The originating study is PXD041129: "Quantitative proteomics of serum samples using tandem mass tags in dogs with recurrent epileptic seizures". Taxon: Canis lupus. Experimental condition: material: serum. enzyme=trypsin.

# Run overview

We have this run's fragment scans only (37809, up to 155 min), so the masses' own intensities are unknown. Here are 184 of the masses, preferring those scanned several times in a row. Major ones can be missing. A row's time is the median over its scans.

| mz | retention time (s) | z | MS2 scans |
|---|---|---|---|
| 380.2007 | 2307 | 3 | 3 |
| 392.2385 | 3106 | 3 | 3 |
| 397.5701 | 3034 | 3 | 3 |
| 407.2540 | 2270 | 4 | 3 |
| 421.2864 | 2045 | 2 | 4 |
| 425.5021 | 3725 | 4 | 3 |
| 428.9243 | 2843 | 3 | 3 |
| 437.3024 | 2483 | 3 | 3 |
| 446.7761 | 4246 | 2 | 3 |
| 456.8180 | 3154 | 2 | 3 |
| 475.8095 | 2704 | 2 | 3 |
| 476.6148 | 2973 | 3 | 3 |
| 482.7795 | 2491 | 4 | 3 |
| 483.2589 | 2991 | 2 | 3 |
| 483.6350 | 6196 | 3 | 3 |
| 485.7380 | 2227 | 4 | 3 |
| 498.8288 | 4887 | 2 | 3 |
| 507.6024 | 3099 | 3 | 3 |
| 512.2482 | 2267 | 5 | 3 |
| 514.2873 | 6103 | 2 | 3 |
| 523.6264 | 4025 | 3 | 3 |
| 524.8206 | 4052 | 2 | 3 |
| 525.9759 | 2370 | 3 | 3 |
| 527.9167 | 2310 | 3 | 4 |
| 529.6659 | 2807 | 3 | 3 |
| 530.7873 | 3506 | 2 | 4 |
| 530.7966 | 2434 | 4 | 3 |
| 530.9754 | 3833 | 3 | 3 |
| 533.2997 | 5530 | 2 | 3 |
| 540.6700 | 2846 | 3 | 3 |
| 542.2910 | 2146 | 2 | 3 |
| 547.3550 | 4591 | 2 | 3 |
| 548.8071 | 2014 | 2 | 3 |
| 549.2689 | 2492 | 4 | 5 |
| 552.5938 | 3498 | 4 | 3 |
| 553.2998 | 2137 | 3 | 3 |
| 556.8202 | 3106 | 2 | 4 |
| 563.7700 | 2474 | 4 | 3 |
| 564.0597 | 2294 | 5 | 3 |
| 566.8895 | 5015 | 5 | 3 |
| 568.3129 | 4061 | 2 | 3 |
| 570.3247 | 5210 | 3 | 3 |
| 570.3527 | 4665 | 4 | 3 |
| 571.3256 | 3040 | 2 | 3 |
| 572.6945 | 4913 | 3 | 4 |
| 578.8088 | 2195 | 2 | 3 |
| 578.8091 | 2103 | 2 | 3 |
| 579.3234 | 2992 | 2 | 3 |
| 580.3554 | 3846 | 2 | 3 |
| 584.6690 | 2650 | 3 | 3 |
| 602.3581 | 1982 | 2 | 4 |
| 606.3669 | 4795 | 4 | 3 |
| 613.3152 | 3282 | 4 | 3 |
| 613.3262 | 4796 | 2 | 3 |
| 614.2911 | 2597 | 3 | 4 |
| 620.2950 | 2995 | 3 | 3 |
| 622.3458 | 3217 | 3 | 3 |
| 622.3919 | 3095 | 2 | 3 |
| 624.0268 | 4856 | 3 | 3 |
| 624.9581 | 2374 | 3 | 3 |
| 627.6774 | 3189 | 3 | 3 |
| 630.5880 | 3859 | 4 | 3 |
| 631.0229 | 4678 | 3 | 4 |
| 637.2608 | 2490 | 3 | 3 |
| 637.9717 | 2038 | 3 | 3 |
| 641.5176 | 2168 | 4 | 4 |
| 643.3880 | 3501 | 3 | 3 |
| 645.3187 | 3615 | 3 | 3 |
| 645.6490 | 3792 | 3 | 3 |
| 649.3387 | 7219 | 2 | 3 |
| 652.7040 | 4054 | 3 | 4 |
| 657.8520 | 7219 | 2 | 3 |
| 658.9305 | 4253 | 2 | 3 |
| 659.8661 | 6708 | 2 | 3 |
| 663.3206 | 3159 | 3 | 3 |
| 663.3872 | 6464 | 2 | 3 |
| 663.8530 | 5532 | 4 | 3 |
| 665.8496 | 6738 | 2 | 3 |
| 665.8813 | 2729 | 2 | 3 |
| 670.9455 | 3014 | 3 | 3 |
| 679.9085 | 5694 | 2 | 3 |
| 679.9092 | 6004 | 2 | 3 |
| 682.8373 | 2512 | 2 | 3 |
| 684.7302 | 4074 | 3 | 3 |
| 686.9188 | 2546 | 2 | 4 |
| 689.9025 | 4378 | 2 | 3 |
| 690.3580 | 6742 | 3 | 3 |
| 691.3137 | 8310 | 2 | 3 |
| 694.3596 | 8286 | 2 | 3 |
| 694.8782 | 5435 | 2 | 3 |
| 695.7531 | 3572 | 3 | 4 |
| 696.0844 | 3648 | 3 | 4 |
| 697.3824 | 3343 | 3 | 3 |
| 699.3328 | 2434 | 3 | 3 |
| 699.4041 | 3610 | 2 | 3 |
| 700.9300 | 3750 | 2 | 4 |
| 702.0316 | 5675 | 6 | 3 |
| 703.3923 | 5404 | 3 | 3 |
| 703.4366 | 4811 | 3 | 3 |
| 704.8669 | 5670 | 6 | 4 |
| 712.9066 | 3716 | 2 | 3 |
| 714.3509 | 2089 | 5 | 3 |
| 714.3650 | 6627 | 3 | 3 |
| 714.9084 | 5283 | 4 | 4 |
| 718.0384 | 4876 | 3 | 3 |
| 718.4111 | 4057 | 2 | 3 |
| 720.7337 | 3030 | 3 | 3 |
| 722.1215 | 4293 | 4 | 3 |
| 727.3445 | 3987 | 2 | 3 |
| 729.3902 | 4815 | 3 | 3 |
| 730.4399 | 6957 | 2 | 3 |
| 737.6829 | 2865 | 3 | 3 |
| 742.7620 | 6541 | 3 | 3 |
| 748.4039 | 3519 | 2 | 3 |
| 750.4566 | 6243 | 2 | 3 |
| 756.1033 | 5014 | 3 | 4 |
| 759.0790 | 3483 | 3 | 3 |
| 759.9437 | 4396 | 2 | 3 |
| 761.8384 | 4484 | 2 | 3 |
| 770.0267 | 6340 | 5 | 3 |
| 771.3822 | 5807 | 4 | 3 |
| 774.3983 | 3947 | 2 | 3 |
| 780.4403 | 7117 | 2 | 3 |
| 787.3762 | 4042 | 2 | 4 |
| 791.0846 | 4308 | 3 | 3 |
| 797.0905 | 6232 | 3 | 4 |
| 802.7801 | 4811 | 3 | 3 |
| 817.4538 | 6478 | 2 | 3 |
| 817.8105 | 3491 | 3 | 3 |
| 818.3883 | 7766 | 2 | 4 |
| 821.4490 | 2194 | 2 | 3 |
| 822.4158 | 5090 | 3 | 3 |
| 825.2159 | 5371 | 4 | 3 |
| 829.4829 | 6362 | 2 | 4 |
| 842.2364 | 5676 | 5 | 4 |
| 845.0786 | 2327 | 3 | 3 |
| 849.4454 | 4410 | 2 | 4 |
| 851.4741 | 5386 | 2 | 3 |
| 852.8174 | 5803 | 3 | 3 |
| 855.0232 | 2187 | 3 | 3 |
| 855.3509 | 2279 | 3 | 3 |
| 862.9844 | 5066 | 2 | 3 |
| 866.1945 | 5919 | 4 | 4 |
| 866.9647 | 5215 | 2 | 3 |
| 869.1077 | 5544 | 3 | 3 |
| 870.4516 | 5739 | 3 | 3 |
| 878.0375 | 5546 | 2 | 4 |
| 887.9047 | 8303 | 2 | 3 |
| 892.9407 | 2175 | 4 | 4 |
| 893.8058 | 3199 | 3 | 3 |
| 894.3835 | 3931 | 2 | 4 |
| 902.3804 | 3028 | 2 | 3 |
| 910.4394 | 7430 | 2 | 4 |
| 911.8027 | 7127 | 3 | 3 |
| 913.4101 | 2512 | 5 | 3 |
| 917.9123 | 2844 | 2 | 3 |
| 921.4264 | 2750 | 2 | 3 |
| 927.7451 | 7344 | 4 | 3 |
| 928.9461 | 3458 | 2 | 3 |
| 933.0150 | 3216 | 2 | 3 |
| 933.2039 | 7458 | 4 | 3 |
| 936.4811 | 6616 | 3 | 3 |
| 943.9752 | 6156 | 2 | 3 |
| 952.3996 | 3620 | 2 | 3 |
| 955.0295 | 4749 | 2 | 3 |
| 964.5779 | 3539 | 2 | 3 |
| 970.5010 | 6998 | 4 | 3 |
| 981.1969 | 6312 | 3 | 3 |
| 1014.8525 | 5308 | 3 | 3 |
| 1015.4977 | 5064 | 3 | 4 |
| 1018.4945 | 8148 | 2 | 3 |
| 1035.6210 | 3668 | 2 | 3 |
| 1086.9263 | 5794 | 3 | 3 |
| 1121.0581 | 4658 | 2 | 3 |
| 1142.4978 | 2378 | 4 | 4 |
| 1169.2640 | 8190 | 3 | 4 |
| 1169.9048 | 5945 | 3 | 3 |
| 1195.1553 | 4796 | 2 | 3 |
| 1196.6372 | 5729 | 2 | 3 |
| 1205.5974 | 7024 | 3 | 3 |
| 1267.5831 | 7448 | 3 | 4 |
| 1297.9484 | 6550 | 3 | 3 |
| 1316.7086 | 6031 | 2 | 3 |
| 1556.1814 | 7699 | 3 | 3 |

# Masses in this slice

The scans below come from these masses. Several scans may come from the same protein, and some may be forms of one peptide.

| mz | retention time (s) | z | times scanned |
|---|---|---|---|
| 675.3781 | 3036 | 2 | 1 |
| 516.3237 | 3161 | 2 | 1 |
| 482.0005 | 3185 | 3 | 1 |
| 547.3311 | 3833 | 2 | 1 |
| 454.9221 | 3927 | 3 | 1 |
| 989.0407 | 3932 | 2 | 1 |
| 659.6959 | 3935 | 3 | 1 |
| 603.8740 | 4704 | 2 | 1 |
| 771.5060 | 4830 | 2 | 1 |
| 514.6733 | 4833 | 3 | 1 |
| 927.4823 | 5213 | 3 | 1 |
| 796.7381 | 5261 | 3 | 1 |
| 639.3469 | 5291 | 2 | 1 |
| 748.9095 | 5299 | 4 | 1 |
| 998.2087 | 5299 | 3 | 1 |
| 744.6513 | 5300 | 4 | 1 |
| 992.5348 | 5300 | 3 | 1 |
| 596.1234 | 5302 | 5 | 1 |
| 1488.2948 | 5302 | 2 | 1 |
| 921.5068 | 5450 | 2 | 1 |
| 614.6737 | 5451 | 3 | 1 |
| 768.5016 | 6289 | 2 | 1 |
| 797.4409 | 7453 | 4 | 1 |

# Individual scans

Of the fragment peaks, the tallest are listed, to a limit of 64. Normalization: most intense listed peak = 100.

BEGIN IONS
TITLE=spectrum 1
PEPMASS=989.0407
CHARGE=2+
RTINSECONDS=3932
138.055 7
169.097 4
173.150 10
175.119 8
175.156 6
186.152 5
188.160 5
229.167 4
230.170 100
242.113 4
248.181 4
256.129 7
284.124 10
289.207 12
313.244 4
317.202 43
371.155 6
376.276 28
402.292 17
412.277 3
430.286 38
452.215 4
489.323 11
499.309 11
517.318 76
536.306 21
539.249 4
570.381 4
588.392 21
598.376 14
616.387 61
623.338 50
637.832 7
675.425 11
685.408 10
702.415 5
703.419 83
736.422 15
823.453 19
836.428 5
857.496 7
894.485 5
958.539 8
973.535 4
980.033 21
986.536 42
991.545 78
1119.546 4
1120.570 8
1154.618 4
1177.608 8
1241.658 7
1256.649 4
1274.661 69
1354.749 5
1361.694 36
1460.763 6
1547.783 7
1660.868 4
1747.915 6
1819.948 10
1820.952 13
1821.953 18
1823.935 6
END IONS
Sequence: (+229.16)-SLSVSPGEPASISC(+57.02)K(+229.16)
Probability: 0.99
Not ruled out: n/a
Fragment annotation: 169.097 internal PA, 230.170 intact tag, 242.113 internal SPG, 256.129 internal PAS, 284.124 internal PGE, 289.207 a1, 317.202 b1, 371.155 internal SPGE, 376.276 y1, 402.292 a2, 412.277 b2-H2O, 430.286 b2, 452.215 internal PGEPA, 489.323 a3, 499.309 b3-H2O, 517.318 b3, 536.306 y2, 539.249 internal PGEPAS, 588.392 a4, 598.376 b4-H2O, 616.387 b4, 623.338 y3, 637.832 y10++, 675.425 a5, 685.408 b5-H2O, 703.419 b5, 736.422 y4, 823.453 y5, 857.496 b7, 894.485 y6, 958.539 a8, 973.535 y7-H2O, 980.033 p-H2O++, 986.536 b8, 991.545 y7, 1154.618 b10, 1177.608 y9, 1241.658 b11, 1256.649 y10-H2O, 1274.661 y10, 1354.749 b12, 1361.694 y11, 1460.763 y12, 1547.783 y13, 1660.868 y14

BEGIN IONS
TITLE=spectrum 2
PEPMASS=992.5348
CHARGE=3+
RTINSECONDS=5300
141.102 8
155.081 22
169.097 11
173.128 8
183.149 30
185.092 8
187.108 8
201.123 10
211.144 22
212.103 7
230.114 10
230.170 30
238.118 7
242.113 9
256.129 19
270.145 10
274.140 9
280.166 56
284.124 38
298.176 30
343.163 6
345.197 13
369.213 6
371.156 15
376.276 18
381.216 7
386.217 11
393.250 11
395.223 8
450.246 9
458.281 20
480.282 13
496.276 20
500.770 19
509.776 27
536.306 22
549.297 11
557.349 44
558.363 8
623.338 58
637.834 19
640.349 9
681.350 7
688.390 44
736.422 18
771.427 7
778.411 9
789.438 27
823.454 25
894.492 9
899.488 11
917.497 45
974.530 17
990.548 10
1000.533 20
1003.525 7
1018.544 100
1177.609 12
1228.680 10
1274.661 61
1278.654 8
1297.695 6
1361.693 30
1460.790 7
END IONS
Relative to scan 1, the neutral mass is about 998.52 Da heavier. Shared peaks include that scan's y3, y4, y5, y6, y9, y10, y10++ and y11.
Sequence: (+229.16)-DIVMTQTPLSLSVSPGEPASISC(+57.02)K(+229.16)
Probability: 0.99
Not ruled out: n/a
Fragment annotation: 141.102 internal PA-CO, 155.081 internal PG, 169.097 internal PA, 173.128 internal LS-CO, 183.149 internal PL-CO, 185.092 internal SP, 187.108 internal SV, 201.123 internal LS, 211.144 internal PL, 212.103 internal TQ-H2O, 230.114 internal TQ, 230.170 intact tag, 238.118 internal PAS-H2O, 242.113 internal SPG, 256.129 internal PAS, 274.140 internal SVS, 280.166 internal PLS-H2O, 284.124 internal PGE, 298.176 internal PLS, 345.197 b1, 369.213 internal PASI, 371.156 internal SPGE, 376.276 y1, 458.281 b2, 496.276 y7++, 536.306 y2, 557.349 b3, 623.338 y3, 637.834 y10++, 681.350 y11++, 688.390 b4, 736.422 y4, 771.427 b5-H2O, 789.438 b5, 823.454 y5, 894.492 y6, 899.488 b6-H2O, 917.497 b6, 990.548 a7, 1000.533 b7-H2O, 1018.544 b7, 1177.609 y9, 1228.680 b9, 1274.661 y10, 1297.695 b10-H2O, 1361.693 y11

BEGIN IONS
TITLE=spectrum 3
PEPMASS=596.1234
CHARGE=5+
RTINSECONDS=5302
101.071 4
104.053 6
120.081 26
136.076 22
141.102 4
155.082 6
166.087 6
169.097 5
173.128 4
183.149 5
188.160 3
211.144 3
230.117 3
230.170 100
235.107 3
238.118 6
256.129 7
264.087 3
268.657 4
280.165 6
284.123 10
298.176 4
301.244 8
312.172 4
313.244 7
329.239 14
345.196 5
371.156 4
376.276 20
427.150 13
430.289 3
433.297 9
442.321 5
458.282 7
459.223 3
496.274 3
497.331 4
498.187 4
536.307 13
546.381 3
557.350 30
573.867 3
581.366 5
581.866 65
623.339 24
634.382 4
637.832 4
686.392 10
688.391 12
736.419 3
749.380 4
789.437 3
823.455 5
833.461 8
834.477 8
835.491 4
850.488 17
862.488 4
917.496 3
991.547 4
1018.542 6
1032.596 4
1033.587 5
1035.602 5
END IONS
Sequence: (+229.16)-DIVMTQTPLSLSVSPGEPASISC(+57.02)K(+229.16) as its M+1 isotope
Probability: 0.99
Not ruled out: n/a
Fragment annotation: 101.071 Imm-Q, 104.053 Imm-M, 230.170 intact tag, 238.118 internal PAS-H2O, 256.129 internal PAS, 268.657 y2++, 280.165 internal PLS-H2O, 284.123 internal PGE, 298.176 internal PLS, 312.172 y3++, 345.196 b1, 371.156 internal SPGE, 376.276 y1, 430.289 a2, 458.282 b2, 496.274 y7++, 536.307 y2, 557.350 b3, 623.339 y3, 637.832 y10++, 688.391 b4, 736.419 y4, 789.437 b5, 823.455 y5, 917.496 b6, 991.547 y7, 1018.542 b7

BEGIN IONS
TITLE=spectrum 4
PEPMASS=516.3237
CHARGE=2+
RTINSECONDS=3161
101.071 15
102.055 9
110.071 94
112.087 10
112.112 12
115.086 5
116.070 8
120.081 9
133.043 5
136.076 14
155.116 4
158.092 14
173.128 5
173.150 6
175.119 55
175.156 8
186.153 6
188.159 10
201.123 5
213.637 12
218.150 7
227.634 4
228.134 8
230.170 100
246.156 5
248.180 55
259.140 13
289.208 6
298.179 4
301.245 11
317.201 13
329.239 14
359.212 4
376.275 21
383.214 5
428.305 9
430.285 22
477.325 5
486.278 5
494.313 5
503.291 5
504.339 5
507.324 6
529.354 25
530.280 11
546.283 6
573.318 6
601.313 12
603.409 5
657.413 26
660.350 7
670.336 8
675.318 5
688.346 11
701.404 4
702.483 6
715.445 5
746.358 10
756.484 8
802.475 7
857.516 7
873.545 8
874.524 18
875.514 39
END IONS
Sequence: (+229.16)-SLLNVTR
Probability: 0.65
Not ruled out: n/a
Fragment annotation: 112.087 Imm-R-NH3, 158.092 y1-NH3, 175.119 y1, 230.170 intact tag, 259.140 y2-NH3, 289.208 a1, 317.201 b1, 430.285 b2, 657.413 b4, 715.445 y6, 756.484 b5

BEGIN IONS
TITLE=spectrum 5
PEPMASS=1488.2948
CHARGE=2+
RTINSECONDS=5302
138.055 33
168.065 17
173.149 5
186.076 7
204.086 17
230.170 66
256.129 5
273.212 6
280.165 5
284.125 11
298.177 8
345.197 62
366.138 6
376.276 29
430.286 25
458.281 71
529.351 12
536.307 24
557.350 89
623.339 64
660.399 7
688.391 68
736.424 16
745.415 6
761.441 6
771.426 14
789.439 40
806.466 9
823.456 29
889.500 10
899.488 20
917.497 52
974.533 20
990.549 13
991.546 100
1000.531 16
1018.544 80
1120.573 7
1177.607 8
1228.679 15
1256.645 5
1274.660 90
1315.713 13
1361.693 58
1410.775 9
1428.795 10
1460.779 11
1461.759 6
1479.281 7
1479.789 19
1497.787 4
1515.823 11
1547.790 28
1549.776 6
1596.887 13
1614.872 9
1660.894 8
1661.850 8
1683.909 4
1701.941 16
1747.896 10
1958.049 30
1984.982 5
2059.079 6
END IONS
The same neutral mass as scan 2, in a different charge state and at about the same time. Recurring here: that scan's y1, y2, y3, y4, y5, y9, y10 and y11.
Sequence: (+229.16)-DIVMTQTPLSLSVSPGEPASISC(+57.02)K(+229.16)
Probability: 0.99
Not ruled out: n/a
Fragment annotation: 230.170 intact tag, 256.129 internal PAS, 280.165 internal PLS-H2O, 284.125 internal PGE, 298.177 internal PLS, 345.197 b1, 376.276 y1, 430.286 a2, 458.281 b2, 529.351 a3, 536.307 y2, 557.350 b3, 623.339 y3, 660.399 a4, 688.391 b4, 736.424 y4, 761.441 a5, 771.426 b5-H2O, 789.439 b5, 823.456 y5, 889.500 a6, 899.488 b6-H2O, 917.497 b6, 990.549 a7, 991.546 y7, 1000.531 b7-H2O, 1018.544 b7, 1177.607 y9, 1228.679 b9, 1256.645 y10-H2O, 1274.660 y10, 1315.713 b10, 1361.693 y11, 1410.775 b11-H2O, 1428.795 b11, 1479.281 p-H2O++, 1479.789 p-NH3++, 1515.823 b12, 1547.790 y13, 1596.887 b13-H2O, 1683.909 b14-H2O, 1701.941 b14, 1747.896 y15, 1958.049 y17, 2059.079 y18

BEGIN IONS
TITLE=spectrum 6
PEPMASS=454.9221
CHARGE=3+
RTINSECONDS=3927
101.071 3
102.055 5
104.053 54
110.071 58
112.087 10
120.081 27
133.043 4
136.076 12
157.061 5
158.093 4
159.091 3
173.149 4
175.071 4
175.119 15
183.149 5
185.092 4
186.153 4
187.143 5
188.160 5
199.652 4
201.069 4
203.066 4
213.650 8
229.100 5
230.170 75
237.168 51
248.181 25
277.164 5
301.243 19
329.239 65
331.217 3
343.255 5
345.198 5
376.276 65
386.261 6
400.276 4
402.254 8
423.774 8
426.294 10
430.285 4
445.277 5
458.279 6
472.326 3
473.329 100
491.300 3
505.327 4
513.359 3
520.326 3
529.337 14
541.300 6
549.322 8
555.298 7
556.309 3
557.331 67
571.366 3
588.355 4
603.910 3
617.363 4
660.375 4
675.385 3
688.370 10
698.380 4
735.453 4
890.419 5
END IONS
Sequence: (+229.16)-VPMMSDPK(+229.16)
Probability: 0.99
Not ruled out: n/a
Fragment annotation: 104.053 Imm-M, 175.071 internal SD-CO, 203.066 internal SD, 229.100 internal PM, 230.170 intact tag, 237.168 y2++, 301.243 a1, 329.239 b1, 376.276 y1, 426.294 b2, 473.329 y2, 529.337 a3, 557.331 b3, 588.355 y3, 660.375 a4, 675.385 y4, 688.370 b4

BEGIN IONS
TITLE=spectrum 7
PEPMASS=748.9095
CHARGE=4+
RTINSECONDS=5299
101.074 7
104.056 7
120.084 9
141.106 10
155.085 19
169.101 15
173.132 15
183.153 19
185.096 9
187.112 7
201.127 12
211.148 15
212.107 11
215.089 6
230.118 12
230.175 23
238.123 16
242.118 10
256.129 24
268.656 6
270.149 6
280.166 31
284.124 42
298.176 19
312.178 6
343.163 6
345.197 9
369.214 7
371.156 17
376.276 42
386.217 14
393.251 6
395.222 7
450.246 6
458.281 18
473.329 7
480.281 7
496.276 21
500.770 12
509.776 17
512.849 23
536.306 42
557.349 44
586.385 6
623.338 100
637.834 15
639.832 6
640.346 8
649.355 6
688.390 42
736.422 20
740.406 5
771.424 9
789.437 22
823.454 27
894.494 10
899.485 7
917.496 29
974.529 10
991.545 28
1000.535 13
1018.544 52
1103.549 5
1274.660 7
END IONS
Sequence: (+229.16)-DIVMTQTP(+15.99)LSLSVSPGEPASISC(+57.02)K(+229.16) as its M+1 isotope
Probability: 0.75
Not ruled out: (+229.16)-DIVMTQTPLSLSVSP(+15.99)GEPASISC(+57.02)K(+229.16) as its M+1 isotope (0.15)
Too few site-determining ions to place the modification firmly.
Fragment annotation for the leading candidate: 256.129 internal PAS, 268.656 y2++, 284.124 internal PGE, 343.163 internal QTP(+15.99), 345.197 b1, 369.214 internal PASI, 371.156 internal SPGE, 376.276 y1, 458.281 b2, 496.276 y7++, 536.306 y2, 557.349 b3, 623.338 y3, 637.834 y10++, 688.390 b4, 736.422 y4, 771.424 b5-H2O, 789.437 b5, 823.454 y5, 894.494 y6, 899.485 b6-H2O, 917.496 b6, 991.545 y7, 1000.535 b7-H2O, 1018.544 b7, 1274.660 y10

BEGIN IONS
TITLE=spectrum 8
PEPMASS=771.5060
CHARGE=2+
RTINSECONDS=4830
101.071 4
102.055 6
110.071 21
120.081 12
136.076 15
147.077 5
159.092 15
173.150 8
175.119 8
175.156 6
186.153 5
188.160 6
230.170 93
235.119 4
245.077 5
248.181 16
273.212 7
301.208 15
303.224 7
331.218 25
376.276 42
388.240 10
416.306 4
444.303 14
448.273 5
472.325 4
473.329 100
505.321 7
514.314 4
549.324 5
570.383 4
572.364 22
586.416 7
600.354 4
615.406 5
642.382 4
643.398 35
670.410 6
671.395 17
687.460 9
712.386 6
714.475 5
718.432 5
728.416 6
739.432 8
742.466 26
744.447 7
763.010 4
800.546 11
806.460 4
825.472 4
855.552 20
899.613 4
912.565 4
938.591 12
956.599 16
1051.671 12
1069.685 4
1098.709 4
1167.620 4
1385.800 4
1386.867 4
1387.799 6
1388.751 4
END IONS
Sequence: (+229.16)-TIQAVLTIPK(+229.16)
Probability: 0.99
Not ruled out: n/a
Fragment annotation: 101.071 Imm-Q, 230.170 intact tag, 303.224 a1, 331.218 b1, 376.276 y1, 416.306 a2, 444.303 b2, 473.329 y2, 572.364 b3, 586.416 y3, 615.406 a4, 643.398 b4, 687.460 y4, 714.475 a5, 742.466 b5, 800.546 y5, 855.552 b6, 899.613 y6, 938.591 b7-H2O, 956.599 b7, 1051.671 b8-H2O, 1069.685 b8, 1098.709 y8
Probably mixed in: (+229.16)-AFTYINLDK(+229.16) (2+), giving 448.273 b2, 549.324 b3, 712.386 b4, 718.432 y4, 825.472 b5, 1167.620 b8

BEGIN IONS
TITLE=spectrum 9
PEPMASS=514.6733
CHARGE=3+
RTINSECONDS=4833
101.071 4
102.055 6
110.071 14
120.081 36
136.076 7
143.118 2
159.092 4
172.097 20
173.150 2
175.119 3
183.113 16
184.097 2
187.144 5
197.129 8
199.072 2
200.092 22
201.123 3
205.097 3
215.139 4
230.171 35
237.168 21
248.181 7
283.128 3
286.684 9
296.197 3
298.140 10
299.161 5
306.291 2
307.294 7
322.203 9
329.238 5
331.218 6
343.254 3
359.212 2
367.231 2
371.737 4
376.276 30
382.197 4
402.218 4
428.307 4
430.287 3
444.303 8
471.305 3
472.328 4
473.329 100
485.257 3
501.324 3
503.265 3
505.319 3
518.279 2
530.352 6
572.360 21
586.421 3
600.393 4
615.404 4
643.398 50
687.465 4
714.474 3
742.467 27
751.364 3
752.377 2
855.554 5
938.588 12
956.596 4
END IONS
Same neutral mass as scan 8, in a different charge state and at about the same time. Recurring here: scan 8's b3, b4, b5, b6, b7, y1, y2 and y4.
Sequence: (+229.16)-TIQAVLTIPK(+229.16)
Probability: 0.99
Not ruled out: n/a
Fragment annotation: 101.071 Imm-Q, 187.144 internal LT-CO, 197.129 internal LT-H2O, 215.139 internal LT, 230.171 intact tag, 237.168 y2++, 331.218 b1, 376.276 y1, 444.303 b2, 473.329 y2, 572.360 b3, 615.404 a4, 643.398 b4, 687.465 y4, 714.474 a5, 742.467 b5, 855.554 b6, 938.588 b7-H2O, 956.596 b7

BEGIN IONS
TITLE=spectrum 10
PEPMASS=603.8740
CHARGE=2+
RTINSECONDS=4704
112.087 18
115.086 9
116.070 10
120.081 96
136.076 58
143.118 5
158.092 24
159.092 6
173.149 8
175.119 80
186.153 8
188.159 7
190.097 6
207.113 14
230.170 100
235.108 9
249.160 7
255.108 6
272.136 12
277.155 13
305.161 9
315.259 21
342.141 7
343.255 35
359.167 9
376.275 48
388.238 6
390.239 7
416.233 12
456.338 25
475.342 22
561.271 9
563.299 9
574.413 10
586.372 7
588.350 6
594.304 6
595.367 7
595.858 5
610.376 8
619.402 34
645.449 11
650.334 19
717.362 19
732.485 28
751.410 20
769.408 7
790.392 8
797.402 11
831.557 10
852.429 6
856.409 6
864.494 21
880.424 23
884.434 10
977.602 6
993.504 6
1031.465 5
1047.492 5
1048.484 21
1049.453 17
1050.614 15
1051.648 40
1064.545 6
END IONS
Sequence: (+229.16)-LIYLVSNR
Probability: 0.99
Not ruled out: n/a
Fragment annotation: 112.087 Imm-R-NH3, 136.076 Imm-Y, 158.092 y1-NH3, 175.119 y1, 230.170 intact tag, 272.136 y2-NH3, 315.259 a1, 343.255 b1, 359.167 y3-NH3, 390.239 internal IYL, 456.338 b2, 588.350 y5, 619.402 b3, 732.485 b4, 751.410 y6, 831.557 b5, 864.494 y7
Probably mixed in: (+229.16)-GEFSFSFR (2+), giving 416.233 b2, 563.299 b3, 650.334 b4, 790.392 y6, 797.402 b5, 884.434 b6

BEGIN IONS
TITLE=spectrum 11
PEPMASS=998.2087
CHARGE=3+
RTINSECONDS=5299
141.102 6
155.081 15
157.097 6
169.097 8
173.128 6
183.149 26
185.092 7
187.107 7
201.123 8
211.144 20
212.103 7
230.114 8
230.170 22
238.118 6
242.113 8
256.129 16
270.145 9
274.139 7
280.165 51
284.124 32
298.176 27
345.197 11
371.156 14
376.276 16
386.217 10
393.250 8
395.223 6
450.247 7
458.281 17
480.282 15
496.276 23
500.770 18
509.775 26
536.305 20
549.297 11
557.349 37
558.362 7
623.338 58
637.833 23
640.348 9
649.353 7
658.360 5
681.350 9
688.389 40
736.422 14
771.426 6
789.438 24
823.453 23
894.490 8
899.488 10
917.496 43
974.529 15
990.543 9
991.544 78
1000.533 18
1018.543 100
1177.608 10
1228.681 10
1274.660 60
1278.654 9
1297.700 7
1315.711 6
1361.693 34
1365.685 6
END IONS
Sequence: (+229.16)-DIVMTQTPLSLSVSP(+15.99)GEPASISC(+57.02)K(+229.16) as its M+1 isotope
Probability: 0.85
Not ruled out: n/a
Fragment annotation: 141.102 internal PA-CO, 169.097 internal PA, 173.128 internal LS-CO, 183.149 internal PL-CO, 187.107 internal SV, 201.123 internal LS, 211.144 internal PL, 212.103 internal TQ-H2O, 230.114 internal TQ, 230.170 intact tag, 238.118 internal PAS-H2O, 256.129 internal PAS, 274.139 internal SVS, 280.165 internal PLS-H2O, 284.124 internal GEP, 298.176 internal PLS, 345.197 b1, 376.276 y1, 458.281 b2, 496.276 y7++, 536.305 y2, 557.349 b3, 623.338 y3, 688.389 b4, 736.422 y4, 771.426 b5-H2O, 789.438 b5, 823.453 y5, 894.490 y6, 899.488 b6-H2O, 917.496 b6, 990.543 a7, 991.544 y7, 1000.533 b7-H2O, 1018.543 b7, 1177.608 y9, 1228.681 b9, 1297.700 b10-H2O, 1315.711 b10

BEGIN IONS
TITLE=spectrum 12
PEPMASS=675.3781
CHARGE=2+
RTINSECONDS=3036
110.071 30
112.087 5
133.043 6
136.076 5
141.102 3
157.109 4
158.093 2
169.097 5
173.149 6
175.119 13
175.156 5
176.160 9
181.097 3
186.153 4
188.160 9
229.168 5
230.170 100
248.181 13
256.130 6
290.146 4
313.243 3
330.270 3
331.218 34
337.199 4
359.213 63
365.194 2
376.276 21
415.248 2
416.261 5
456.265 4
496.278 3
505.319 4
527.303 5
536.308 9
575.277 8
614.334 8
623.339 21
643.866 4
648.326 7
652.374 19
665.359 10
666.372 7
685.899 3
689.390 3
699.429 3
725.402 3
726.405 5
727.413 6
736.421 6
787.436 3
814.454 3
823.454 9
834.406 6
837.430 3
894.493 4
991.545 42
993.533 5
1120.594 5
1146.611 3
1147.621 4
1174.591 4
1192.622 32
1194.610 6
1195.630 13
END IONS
Relative to scan 1, the neutral mass is about 627.33 Da lighter. Recurring here: that scan's y1, y2, y3, y4, y5, y6 and y7. Moved by the same mass: scan 1's b8 to 359.213 (b1 here), b10 to 527.303 (b3 here), b11 to 614.334 (b4 here), b12 to 727.413 (b5 here).
Sequence: (+229.16)-EPASISC(+57.02)K(+229.16)
Probability: 0.99
Not ruled out: n/a
Fragment annotation: 133.043 Imm-C(cam), 230.170 intact tag, 256.130 internal PAS, 331.218 a1, 359.213 b1, 376.276 y1, 456.265 b2, 496.278 y7++, 527.303 b3, 536.308 y2, 614.334 b4, 623.339 y3, 666.372 p-H2O++, 699.429 a5, 727.413 b5, 736.421 y4, 814.454 b6, 823.454 y5, 894.493 y6, 991.545 y7

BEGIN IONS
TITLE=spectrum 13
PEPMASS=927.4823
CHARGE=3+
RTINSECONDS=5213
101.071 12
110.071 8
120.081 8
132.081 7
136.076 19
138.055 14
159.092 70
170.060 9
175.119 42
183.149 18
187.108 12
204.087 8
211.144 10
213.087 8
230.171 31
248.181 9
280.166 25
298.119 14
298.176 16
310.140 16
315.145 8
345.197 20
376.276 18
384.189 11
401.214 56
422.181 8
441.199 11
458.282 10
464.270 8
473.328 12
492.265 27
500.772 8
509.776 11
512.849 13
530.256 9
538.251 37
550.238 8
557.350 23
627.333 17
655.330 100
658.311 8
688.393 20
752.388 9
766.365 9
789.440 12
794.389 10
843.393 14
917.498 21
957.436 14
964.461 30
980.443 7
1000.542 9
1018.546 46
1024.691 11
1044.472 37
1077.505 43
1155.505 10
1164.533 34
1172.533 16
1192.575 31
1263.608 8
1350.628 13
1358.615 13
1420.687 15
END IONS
Sequence: (+229.16)-DIVMTQTPLSLSVSPGETASISC(+57.02)R as its M+2 isotope
Probability: 0.99
Not ruled out: n/a
Fragment annotation: 101.071 Imm-Q, 175.119 y1, 230.171 intact tag, 280.166 internal PLS-H2O, 298.176 internal PLS, 345.197 b1, 422.181 y3, 458.282 b2, 557.350 b3, 688.393 b4, 789.440 b5, 794.389 y7, 917.498 b6, 980.443 y9, 1000.542 b7-H2O, 1018.546 b7, 1077.505 y10, 1164.533 y11, 1263.608 y12, 1350.628 y13

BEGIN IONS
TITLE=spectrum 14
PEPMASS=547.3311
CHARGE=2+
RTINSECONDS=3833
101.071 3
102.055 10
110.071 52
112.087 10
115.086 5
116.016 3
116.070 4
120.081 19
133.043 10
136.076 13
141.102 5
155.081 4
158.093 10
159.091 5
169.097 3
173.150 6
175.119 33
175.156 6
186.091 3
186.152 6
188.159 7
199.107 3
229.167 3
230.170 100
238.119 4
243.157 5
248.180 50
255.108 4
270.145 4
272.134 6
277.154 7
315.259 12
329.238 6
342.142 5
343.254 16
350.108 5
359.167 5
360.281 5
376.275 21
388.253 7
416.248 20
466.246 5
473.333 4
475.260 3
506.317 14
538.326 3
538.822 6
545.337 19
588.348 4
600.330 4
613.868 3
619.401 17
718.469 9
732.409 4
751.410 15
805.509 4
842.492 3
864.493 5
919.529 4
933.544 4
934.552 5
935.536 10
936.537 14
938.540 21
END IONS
Compared with scan 10, this peptide measures about 113.09 Da lighter. Recurring here: scan 10's b1, y1, y5 and y6. Moved by the same mass: scan 10's b3 to 506.317 (b2 here), b4 to 619.401 (b3 here), b5 to 718.469 (b4 here).
Sequence: (+229.16)-IYLVSNR
Probability: 0.99
Not ruled out: n/a
Fragment annotation: 112.087 Imm-R-NH3, 136.076 Imm-Y, 158.093 y1-NH3, 175.119 y1, 230.170 intact tag, 272.134 y2-NH3, 315.259 a1, 343.254 b1, 359.167 y3-NH3, 475.260 y4, 506.317 b2, 538.326 p-H2O++, 538.822 p-NH3++, 588.348 y5, 619.401 b3, 718.469 b4, 751.410 y6, 805.509 b5

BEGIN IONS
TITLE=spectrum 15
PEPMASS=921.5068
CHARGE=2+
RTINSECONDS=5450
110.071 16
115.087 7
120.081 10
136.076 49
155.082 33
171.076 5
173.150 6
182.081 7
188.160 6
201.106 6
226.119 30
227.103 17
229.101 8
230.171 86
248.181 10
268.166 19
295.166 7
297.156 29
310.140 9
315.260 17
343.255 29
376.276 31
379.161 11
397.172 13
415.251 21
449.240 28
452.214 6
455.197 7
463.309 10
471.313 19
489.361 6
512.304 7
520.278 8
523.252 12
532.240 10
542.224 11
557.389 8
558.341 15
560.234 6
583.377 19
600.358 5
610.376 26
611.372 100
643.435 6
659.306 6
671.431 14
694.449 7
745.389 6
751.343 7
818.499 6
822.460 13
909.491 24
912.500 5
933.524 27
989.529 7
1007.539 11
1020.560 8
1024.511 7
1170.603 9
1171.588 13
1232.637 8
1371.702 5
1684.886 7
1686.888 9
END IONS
Sequence: (+229.16)-LQSLFDSPDFSK(+229.16)
Probability: 0.99
Not ruled out: n/a
Fragment annotation: 120.081 Imm-F, 230.171 intact tag, 315.260 a1, 343.255 b1, 376.276 y1, 463.309 y2, 471.313 b2, 558.341 b3, 610.376 y3, 643.435 a4, 671.431 b4, 818.499 b5, 822.460 y5, 909.491 y6, 912.500 p-H2O++, 933.524 b6, 1020.560 b7, 1024.511 y7, 1171.588 y8, 1232.637 b9, 1371.702 y10

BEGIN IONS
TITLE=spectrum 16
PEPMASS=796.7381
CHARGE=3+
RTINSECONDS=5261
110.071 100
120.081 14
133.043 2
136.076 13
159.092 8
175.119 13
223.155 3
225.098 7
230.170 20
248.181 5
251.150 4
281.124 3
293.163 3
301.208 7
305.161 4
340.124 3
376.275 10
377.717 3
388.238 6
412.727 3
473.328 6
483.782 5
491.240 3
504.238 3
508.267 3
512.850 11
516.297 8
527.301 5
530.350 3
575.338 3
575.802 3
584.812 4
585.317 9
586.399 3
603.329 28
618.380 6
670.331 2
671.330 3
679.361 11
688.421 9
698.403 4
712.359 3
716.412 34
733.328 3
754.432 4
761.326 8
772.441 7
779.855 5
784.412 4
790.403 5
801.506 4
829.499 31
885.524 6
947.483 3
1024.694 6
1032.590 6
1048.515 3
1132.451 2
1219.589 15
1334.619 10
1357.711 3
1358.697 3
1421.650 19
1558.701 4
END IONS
Sequence: (+229.16)-ASQSLLHSN(+0.98)GNTYLYWFR as its M+1 isotope
Probability: 0.90
Not ruled out: n/a
Fragment annotation: 110.071 Imm-H, 120.081 Imm-F, 136.076 Imm-Y, 159.092 Imm-W, 175.119 y1, 223.155 internal LH-CO, 225.098 internal HS, 230.170 intact tag, 251.150 internal LH, 301.208 b1, 305.161 y2-NH3, 340.124 internal HSN(+0.98), 388.238 b2, 483.782 b7++, 491.240 y3-NH3, 508.267 y3, 516.297 b3, 527.301 b8++, 575.338 a4, 575.802 b9-H2O++, 584.812 b9++, 585.317 b4-H2O, 603.329 b4, 671.330 y4, 688.421 a5, 698.403 b5-H2O, 712.359 b12-NH3++, 716.412 b5, 779.855 y12++, 784.412 y5, 790.403 p-H2O+++, 801.506 a6, 829.499 b6, 947.483 y6, 1048.515 y7, 1219.589 y9, 1334.619 y10, 1421.650 y11, 1558.701 y12

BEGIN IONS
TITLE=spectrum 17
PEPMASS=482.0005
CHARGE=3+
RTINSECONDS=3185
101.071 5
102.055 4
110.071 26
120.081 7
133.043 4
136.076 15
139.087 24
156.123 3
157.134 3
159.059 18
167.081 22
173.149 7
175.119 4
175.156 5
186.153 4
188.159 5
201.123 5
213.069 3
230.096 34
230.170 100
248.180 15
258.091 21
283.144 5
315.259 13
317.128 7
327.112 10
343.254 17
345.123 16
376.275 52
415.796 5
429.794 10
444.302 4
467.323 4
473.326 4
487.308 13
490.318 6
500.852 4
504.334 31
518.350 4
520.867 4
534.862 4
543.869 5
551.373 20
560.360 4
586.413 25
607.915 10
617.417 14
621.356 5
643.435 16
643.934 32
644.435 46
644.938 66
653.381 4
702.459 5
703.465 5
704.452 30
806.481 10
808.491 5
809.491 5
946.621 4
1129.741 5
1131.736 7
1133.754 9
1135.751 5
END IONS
Sequence: (+229.16)-ITGK(+229.16)PIK(+229.16)
Probability: 0.30
Not ruled out: n/a
Fragment annotation: 230.170 intact tag, 315.259 a1, 343.254 b1, 376.275 y1, 429.794 b4++, 444.302 b2, 473.326 a3, 500.852 y5++, 534.862 b6++, 551.373 y6++, 586.413 y3

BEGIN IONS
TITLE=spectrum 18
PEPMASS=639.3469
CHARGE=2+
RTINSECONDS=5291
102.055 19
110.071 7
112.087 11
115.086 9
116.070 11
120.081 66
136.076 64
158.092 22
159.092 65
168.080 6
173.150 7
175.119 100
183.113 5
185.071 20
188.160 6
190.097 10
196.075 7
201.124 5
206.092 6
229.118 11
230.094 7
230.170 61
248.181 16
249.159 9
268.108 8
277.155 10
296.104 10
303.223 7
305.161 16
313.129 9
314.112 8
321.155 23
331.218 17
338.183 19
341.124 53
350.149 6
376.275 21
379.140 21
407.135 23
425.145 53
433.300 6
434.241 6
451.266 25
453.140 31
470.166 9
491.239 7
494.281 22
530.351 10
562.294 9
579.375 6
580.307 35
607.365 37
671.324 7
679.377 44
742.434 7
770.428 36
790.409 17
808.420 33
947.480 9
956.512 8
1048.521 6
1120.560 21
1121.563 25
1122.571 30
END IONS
Sequence: (+229.16)-TYLYWFR
Probability: 0.98
Not ruled out: n/a
Fragment annotation: 112.087 Imm-R-NH3, 120.081 Imm-F, 136.076 Imm-Y, 158.092 y1-NH3, 159.092 Imm-W, 175.119 y1, 230.170 intact tag, 303.223 a1, 305.161 y2-NH3, 331.218 b1, 491.239 y3-NH3, 494.281 b2, 579.375 a3, 607.365 b3, 671.324 y4, 742.434 a4, 770.428 b4, 947.480 y6, 956.512 b5

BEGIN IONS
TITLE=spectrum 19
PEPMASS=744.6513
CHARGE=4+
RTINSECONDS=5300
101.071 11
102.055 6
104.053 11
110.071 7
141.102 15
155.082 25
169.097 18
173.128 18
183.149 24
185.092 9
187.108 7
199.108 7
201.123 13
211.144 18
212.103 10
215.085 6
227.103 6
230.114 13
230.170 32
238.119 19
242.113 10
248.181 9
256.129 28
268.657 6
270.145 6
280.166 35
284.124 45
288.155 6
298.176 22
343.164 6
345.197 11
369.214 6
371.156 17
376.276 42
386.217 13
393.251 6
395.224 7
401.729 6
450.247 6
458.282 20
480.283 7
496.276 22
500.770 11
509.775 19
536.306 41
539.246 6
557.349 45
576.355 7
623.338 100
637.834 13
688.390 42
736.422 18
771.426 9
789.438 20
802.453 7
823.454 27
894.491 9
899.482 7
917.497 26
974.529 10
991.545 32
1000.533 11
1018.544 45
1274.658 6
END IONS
The same neutral mass as scan 5, in a different charge state and at about the same time. Recurring here: that scan's b7, y1, y2, y3, y4, y5, y7 and y10.
Sequence: (+229.16)-DIVMTQTPLSLSVSPGEPASISC(+57.02)K(+229.16)
Probability: 0.99
Not ruled out: n/a
Fragment annotation: 101.071 Imm-Q, 102.055 Imm-E, 104.053 Imm-M, 141.102 internal PA-CO, 155.082 internal PG, 169.097 internal PA, 173.128 internal LS-CO, 183.149 internal PL-CO, 185.092 internal SP, 187.108 internal SV, 199.108 internal TP, 201.123 internal LS, 211.144 internal PL, 212.103 internal TQ-H2O, 227.103 internal EP, 230.114 internal TQ, 230.170 intact tag, 238.119 internal PAS-H2O, 242.113 internal SPG, 256.129 internal PAS, 268.657 y2++, 270.145 internal SLS-H2O, 280.166 internal PLS-H2O, 284.124 internal PGE, 288.155 internal SLS, 298.176 internal PLS, 345.197 b1, 369.214 internal PASI, 371.156 internal SPGE, 376.276 y1, 458.282 b2, 496.276 y7++, 536.306 y2, 539.246 internal PGEPAS, 557.349 b3, 623.338 y3, 637.834 y10++, 688.390 b4, 736.422 y4, 771.426 b5-H2O, 789.438 b5, 823.454 y5, 894.491 y6, 899.482 b6-H2O, 917.497 b6, 991.545 y7, 1000.533 b7-H2O, 1018.544 b7, 1274.658 y10

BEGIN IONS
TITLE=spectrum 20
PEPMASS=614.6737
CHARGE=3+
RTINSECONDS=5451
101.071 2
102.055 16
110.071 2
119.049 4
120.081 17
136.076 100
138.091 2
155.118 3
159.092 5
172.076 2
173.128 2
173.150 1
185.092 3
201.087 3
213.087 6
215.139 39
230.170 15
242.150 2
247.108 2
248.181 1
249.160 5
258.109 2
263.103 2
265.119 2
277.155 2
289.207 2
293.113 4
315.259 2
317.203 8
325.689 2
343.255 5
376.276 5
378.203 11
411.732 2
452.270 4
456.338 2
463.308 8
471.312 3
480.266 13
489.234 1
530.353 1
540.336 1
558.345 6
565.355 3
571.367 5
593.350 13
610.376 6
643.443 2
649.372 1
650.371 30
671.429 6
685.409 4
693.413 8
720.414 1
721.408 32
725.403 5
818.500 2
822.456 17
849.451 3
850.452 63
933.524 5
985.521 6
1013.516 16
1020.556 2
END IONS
The same neutral mass as scan 15, at another charge and at about the same time. The peaks in common include scan 15's b4, b5, b6, b7, y1, y2, y3 and y5.
Sequence: (+229.16)-LQSLFDSPDFSK(+229.16)
Probability: 0.99
Not ruled out: n/a
Fragment annotation: 101.071 Imm-Q, 120.081 Imm-F, 230.170 intact tag, 315.259 a1, 343.255 b1, 376.276 y1, 411.732 y5++, 463.308 y2, 471.312 b2, 530.353 a3, 540.336 b3-H2O, 558.345 b3, 593.350 y3-NH3, 610.376 y3, 671.429 b4, 725.403 y4, 818.500 b5, 822.456 y5, 933.524 b6, 1020.556 b7

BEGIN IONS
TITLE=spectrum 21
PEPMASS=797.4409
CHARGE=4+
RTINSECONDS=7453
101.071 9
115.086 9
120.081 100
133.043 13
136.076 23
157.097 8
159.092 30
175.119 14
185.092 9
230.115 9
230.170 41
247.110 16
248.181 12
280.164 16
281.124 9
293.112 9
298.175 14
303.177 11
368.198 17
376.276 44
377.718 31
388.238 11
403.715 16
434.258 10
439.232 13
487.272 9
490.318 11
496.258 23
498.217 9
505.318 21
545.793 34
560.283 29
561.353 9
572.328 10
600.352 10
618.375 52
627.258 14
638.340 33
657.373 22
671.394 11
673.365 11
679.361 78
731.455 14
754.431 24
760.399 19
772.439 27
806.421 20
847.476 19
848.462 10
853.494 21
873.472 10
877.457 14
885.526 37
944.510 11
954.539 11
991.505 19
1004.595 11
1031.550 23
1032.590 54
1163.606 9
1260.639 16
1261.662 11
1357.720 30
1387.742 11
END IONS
Sequence: (+229.16)-SSFSPAANVLLSPLSVATALSALSLGAEQR
Probability: 0.90
Not ruled out: n/a
Fragment annotation: 101.071 Imm-Q, 120.081 Imm-F, 175.119 y1, 230.170 intact tag, 280.164 internal LSP-H2O, 298.175 internal LSP, 303.177 y2, 560.283 y5, 638.340 b4, 673.365 y6, 760.399 y7, 806.421 b6, 873.472 y8, 877.457 b7, 944.510 y9, 991.505 b8, 1031.550 y10, 1387.742 y14
Probably mixed in: (+229.16)-EQIGPVTQEFWDNLEK(+229.16) (3+), giving 376.276 y1, 487.272 b2, 505.318 y2, 600.352 b3, 657.373 b4, 754.431 b5, 847.476 y5, 853.494 b6, 954.539 b7

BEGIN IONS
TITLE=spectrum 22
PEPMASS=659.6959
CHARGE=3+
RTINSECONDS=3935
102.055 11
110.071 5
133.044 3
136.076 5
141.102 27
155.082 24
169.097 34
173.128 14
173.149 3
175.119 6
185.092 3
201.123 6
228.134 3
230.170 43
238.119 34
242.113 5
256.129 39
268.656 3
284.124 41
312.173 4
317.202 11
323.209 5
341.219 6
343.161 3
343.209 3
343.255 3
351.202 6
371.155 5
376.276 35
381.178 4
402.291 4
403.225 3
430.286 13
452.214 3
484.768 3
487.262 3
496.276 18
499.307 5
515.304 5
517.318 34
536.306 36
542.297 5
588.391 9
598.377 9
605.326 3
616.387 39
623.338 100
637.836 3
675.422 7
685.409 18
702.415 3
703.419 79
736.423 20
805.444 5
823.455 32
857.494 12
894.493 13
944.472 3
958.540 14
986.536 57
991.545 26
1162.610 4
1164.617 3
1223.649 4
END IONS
The same neutral mass as scan 1, in a different charge state and at about the same time. Shared peaks include scan 1's y1, y2, y3, y4, y5, y6, y7 and y10++.
Sequence: (+229.16)-SLSVSPGEPASISC(+57.02)K(+229.16)
Probability: 0.99
Not ruled out: n/a
Fragment annotation: 102.055 Imm-E, 133.044 Imm-C(cam), 141.102 internal PA-CO, 155.082 internal PG, 169.097 internal PA, 173.128 internal LS-CO, 185.092 internal SP, 201.123 internal LS, 230.170 intact tag, 238.119 internal PAS-H2O, 242.113 internal SPG, 256.129 internal PAS, 268.656 y2++, 284.124 internal PGE, 312.173 y3++, 317.202 b1, 371.155 internal SPGE, 376.276 y1, 381.178 internal PGEP, 402.291 a2, 403.225 y5-H2O++, 430.286 b2, 452.214 internal PGEPA, 496.276 y7++, 499.307 b3-H2O, 517.318 b3, 536.306 y2, 588.391 a4, 598.377 b4-H2O, 605.326 y3-H2O, 616.387 b4, 623.338 y3, 637.836 y10++, 675.422 a5, 685.409 b5-H2O, 703.419 b5, 736.423 y4, 805.444 y5-H2O, 823.455 y5, 857.494 b7, 894.493 y6, 958.540 a8, 986.536 b8, 991.545 y7, 1223.649 b11-H2O

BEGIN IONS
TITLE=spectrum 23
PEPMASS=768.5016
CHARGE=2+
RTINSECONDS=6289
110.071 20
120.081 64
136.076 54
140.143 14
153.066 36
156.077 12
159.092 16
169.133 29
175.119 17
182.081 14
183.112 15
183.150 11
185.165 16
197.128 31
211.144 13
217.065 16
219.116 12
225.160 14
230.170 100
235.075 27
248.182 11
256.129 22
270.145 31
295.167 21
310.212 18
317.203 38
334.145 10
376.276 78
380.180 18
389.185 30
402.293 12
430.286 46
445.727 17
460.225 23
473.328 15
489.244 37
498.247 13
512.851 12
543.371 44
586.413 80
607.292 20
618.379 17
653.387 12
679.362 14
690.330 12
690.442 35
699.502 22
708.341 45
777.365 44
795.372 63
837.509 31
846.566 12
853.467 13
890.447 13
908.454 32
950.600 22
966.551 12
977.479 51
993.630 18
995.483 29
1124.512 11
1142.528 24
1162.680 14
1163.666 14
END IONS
Sequence: (+229.16)-SIIFFLPLK(+229.16)
Probability: 0.99
Not ruled out: n/a
Fragment annotation: 120.081 Imm-F, 230.170 intact tag, 317.203 b1, 376.276 y1, 402.293 a2, 430.286 b2, 543.371 b3, 586.413 y3, 690.442 b4, 699.502 y4, 837.509 b5, 846.566 y5, 950.600 b6, 993.630 y6

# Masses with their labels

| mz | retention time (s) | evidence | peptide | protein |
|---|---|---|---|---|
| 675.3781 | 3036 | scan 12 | (+229.16)-EPASISC(+57.02)K(+229.16) | Ig-like domain-containing protein (A0A8I3NC81) |
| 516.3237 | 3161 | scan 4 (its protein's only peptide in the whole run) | (+229.16)-SLLNVTR (uncertain) | PRRC1, if the peptide is right (rests on one peptide) |
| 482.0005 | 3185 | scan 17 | (+229.16)-ITGK(+229.16)PIK(+229.16) (only a guess) | SERPINF1, if the peptide is right |
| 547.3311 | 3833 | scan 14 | (+229.16)-IYLVSNR | Ig-like domain-containing protein (A0A8I3NC81) |
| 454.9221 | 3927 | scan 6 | (+229.16)-VPMMSDPK(+229.16) | SERPINF1 |
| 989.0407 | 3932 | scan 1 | (+229.16)-SLSVSPGEPASISC(+57.02)K(+229.16) | Ig-like domain-containing protein (A0A8I3NC81) |
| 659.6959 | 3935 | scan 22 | (+229.16)-SLSVSPGEPASISC(+57.02)K(+229.16) | Ig-like domain-containing protein (A0A8I3NC81) |
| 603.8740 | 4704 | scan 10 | (+229.16)-LIYLVSNR | Ig-like domain-containing protein (A0A8I3NC81) |
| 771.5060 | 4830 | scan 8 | (+229.16)-TIQAVLTIPK(+229.16) | SERPINF1 |
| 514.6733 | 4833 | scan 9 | (+229.16)-TIQAVLTIPK(+229.16) | SERPINF1 |
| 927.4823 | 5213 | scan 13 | (+229.16)-DIVMTQTPLSLSVSPGETASISC(+57.02)R as its M+2 isotope | a variant or close relative of Ig-like domain-containing protein (A0A8I3NC81) |
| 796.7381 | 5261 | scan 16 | (+229.16)-ASQSLLHSN(+0.98)GNTYLYWFR as its M+1 isotope | Ig-like domain-containing protein (A0A8I3NC81) |
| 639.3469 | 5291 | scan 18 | (+229.16)-TYLYWFR | Ig-like domain-containing protein (A0A8I3NC81) |
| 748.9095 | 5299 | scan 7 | (+229.16)-DIVMTQTP(+15.99)LSLSVSPGEPASISC(+57.02)K(+229.16) as its M+1 isotope (site uncertain) | Ig-like domain-containing protein (A0A8I3NC81) |
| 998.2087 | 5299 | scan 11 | (+229.16)-DIVMTQTPLSLSVSP(+15.99)GEPASISC(+57.02)K(+229.16) as its M+1 isotope | Ig-like domain-containing protein (A0A8I3NC81) |
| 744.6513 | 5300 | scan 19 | (+229.16)-DIVMTQTPLSLSVSPGEPASISC(+57.02)K(+229.16) | Ig-like domain-containing protein (A0A8I3NC81) |
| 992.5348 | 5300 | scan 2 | (+229.16)-DIVMTQTPLSLSVSPGEPASISC(+57.02)K(+229.16) | Ig-like domain-containing protein (A0A8I3NC81) |
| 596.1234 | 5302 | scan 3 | (+229.16)-DIVMTQTPLSLSVSPGEPASISC(+57.02)K(+229.16) as its M+1 isotope | Ig-like domain-containing protein (A0A8I3NC81) |
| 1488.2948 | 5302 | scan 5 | (+229.16)-DIVMTQTPLSLSVSPGEPASISC(+57.02)K(+229.16) | Ig-like domain-containing protein (A0A8I3NC81) |
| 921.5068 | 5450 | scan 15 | (+229.16)-LQSLFDSPDFSK(+229.16) | SERPINF1 |
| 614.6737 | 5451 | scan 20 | (+229.16)-LQSLFDSPDFSK(+229.16) | SERPINF1 |
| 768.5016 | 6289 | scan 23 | (+229.16)-SIIFFLPLK(+229.16) | SERPINF1 |
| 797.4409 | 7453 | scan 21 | (+229.16)-SSFSPAANVLLSPLSVATALSALSLGAEQR | SERPINF1 |

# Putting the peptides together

- Scans 1, 2, 3, 5, 7, 10, 11, 12, 13, 14, 16, 18, 19 and 22: 8 peptides of Ig-like domain-containing protein (A0A8I3NC81) or of its close relatives.
- Scans 6, 8, 9, 15, 20, 21 and 23: 5 peptides of Serpin family F member 1 (SERPINF1, A0A8C0PWC9). These scans cover residues 70-99, 241-248, 273-281, 307-316 and 334-345 of its 418 residues. Scan 17 may belong here too.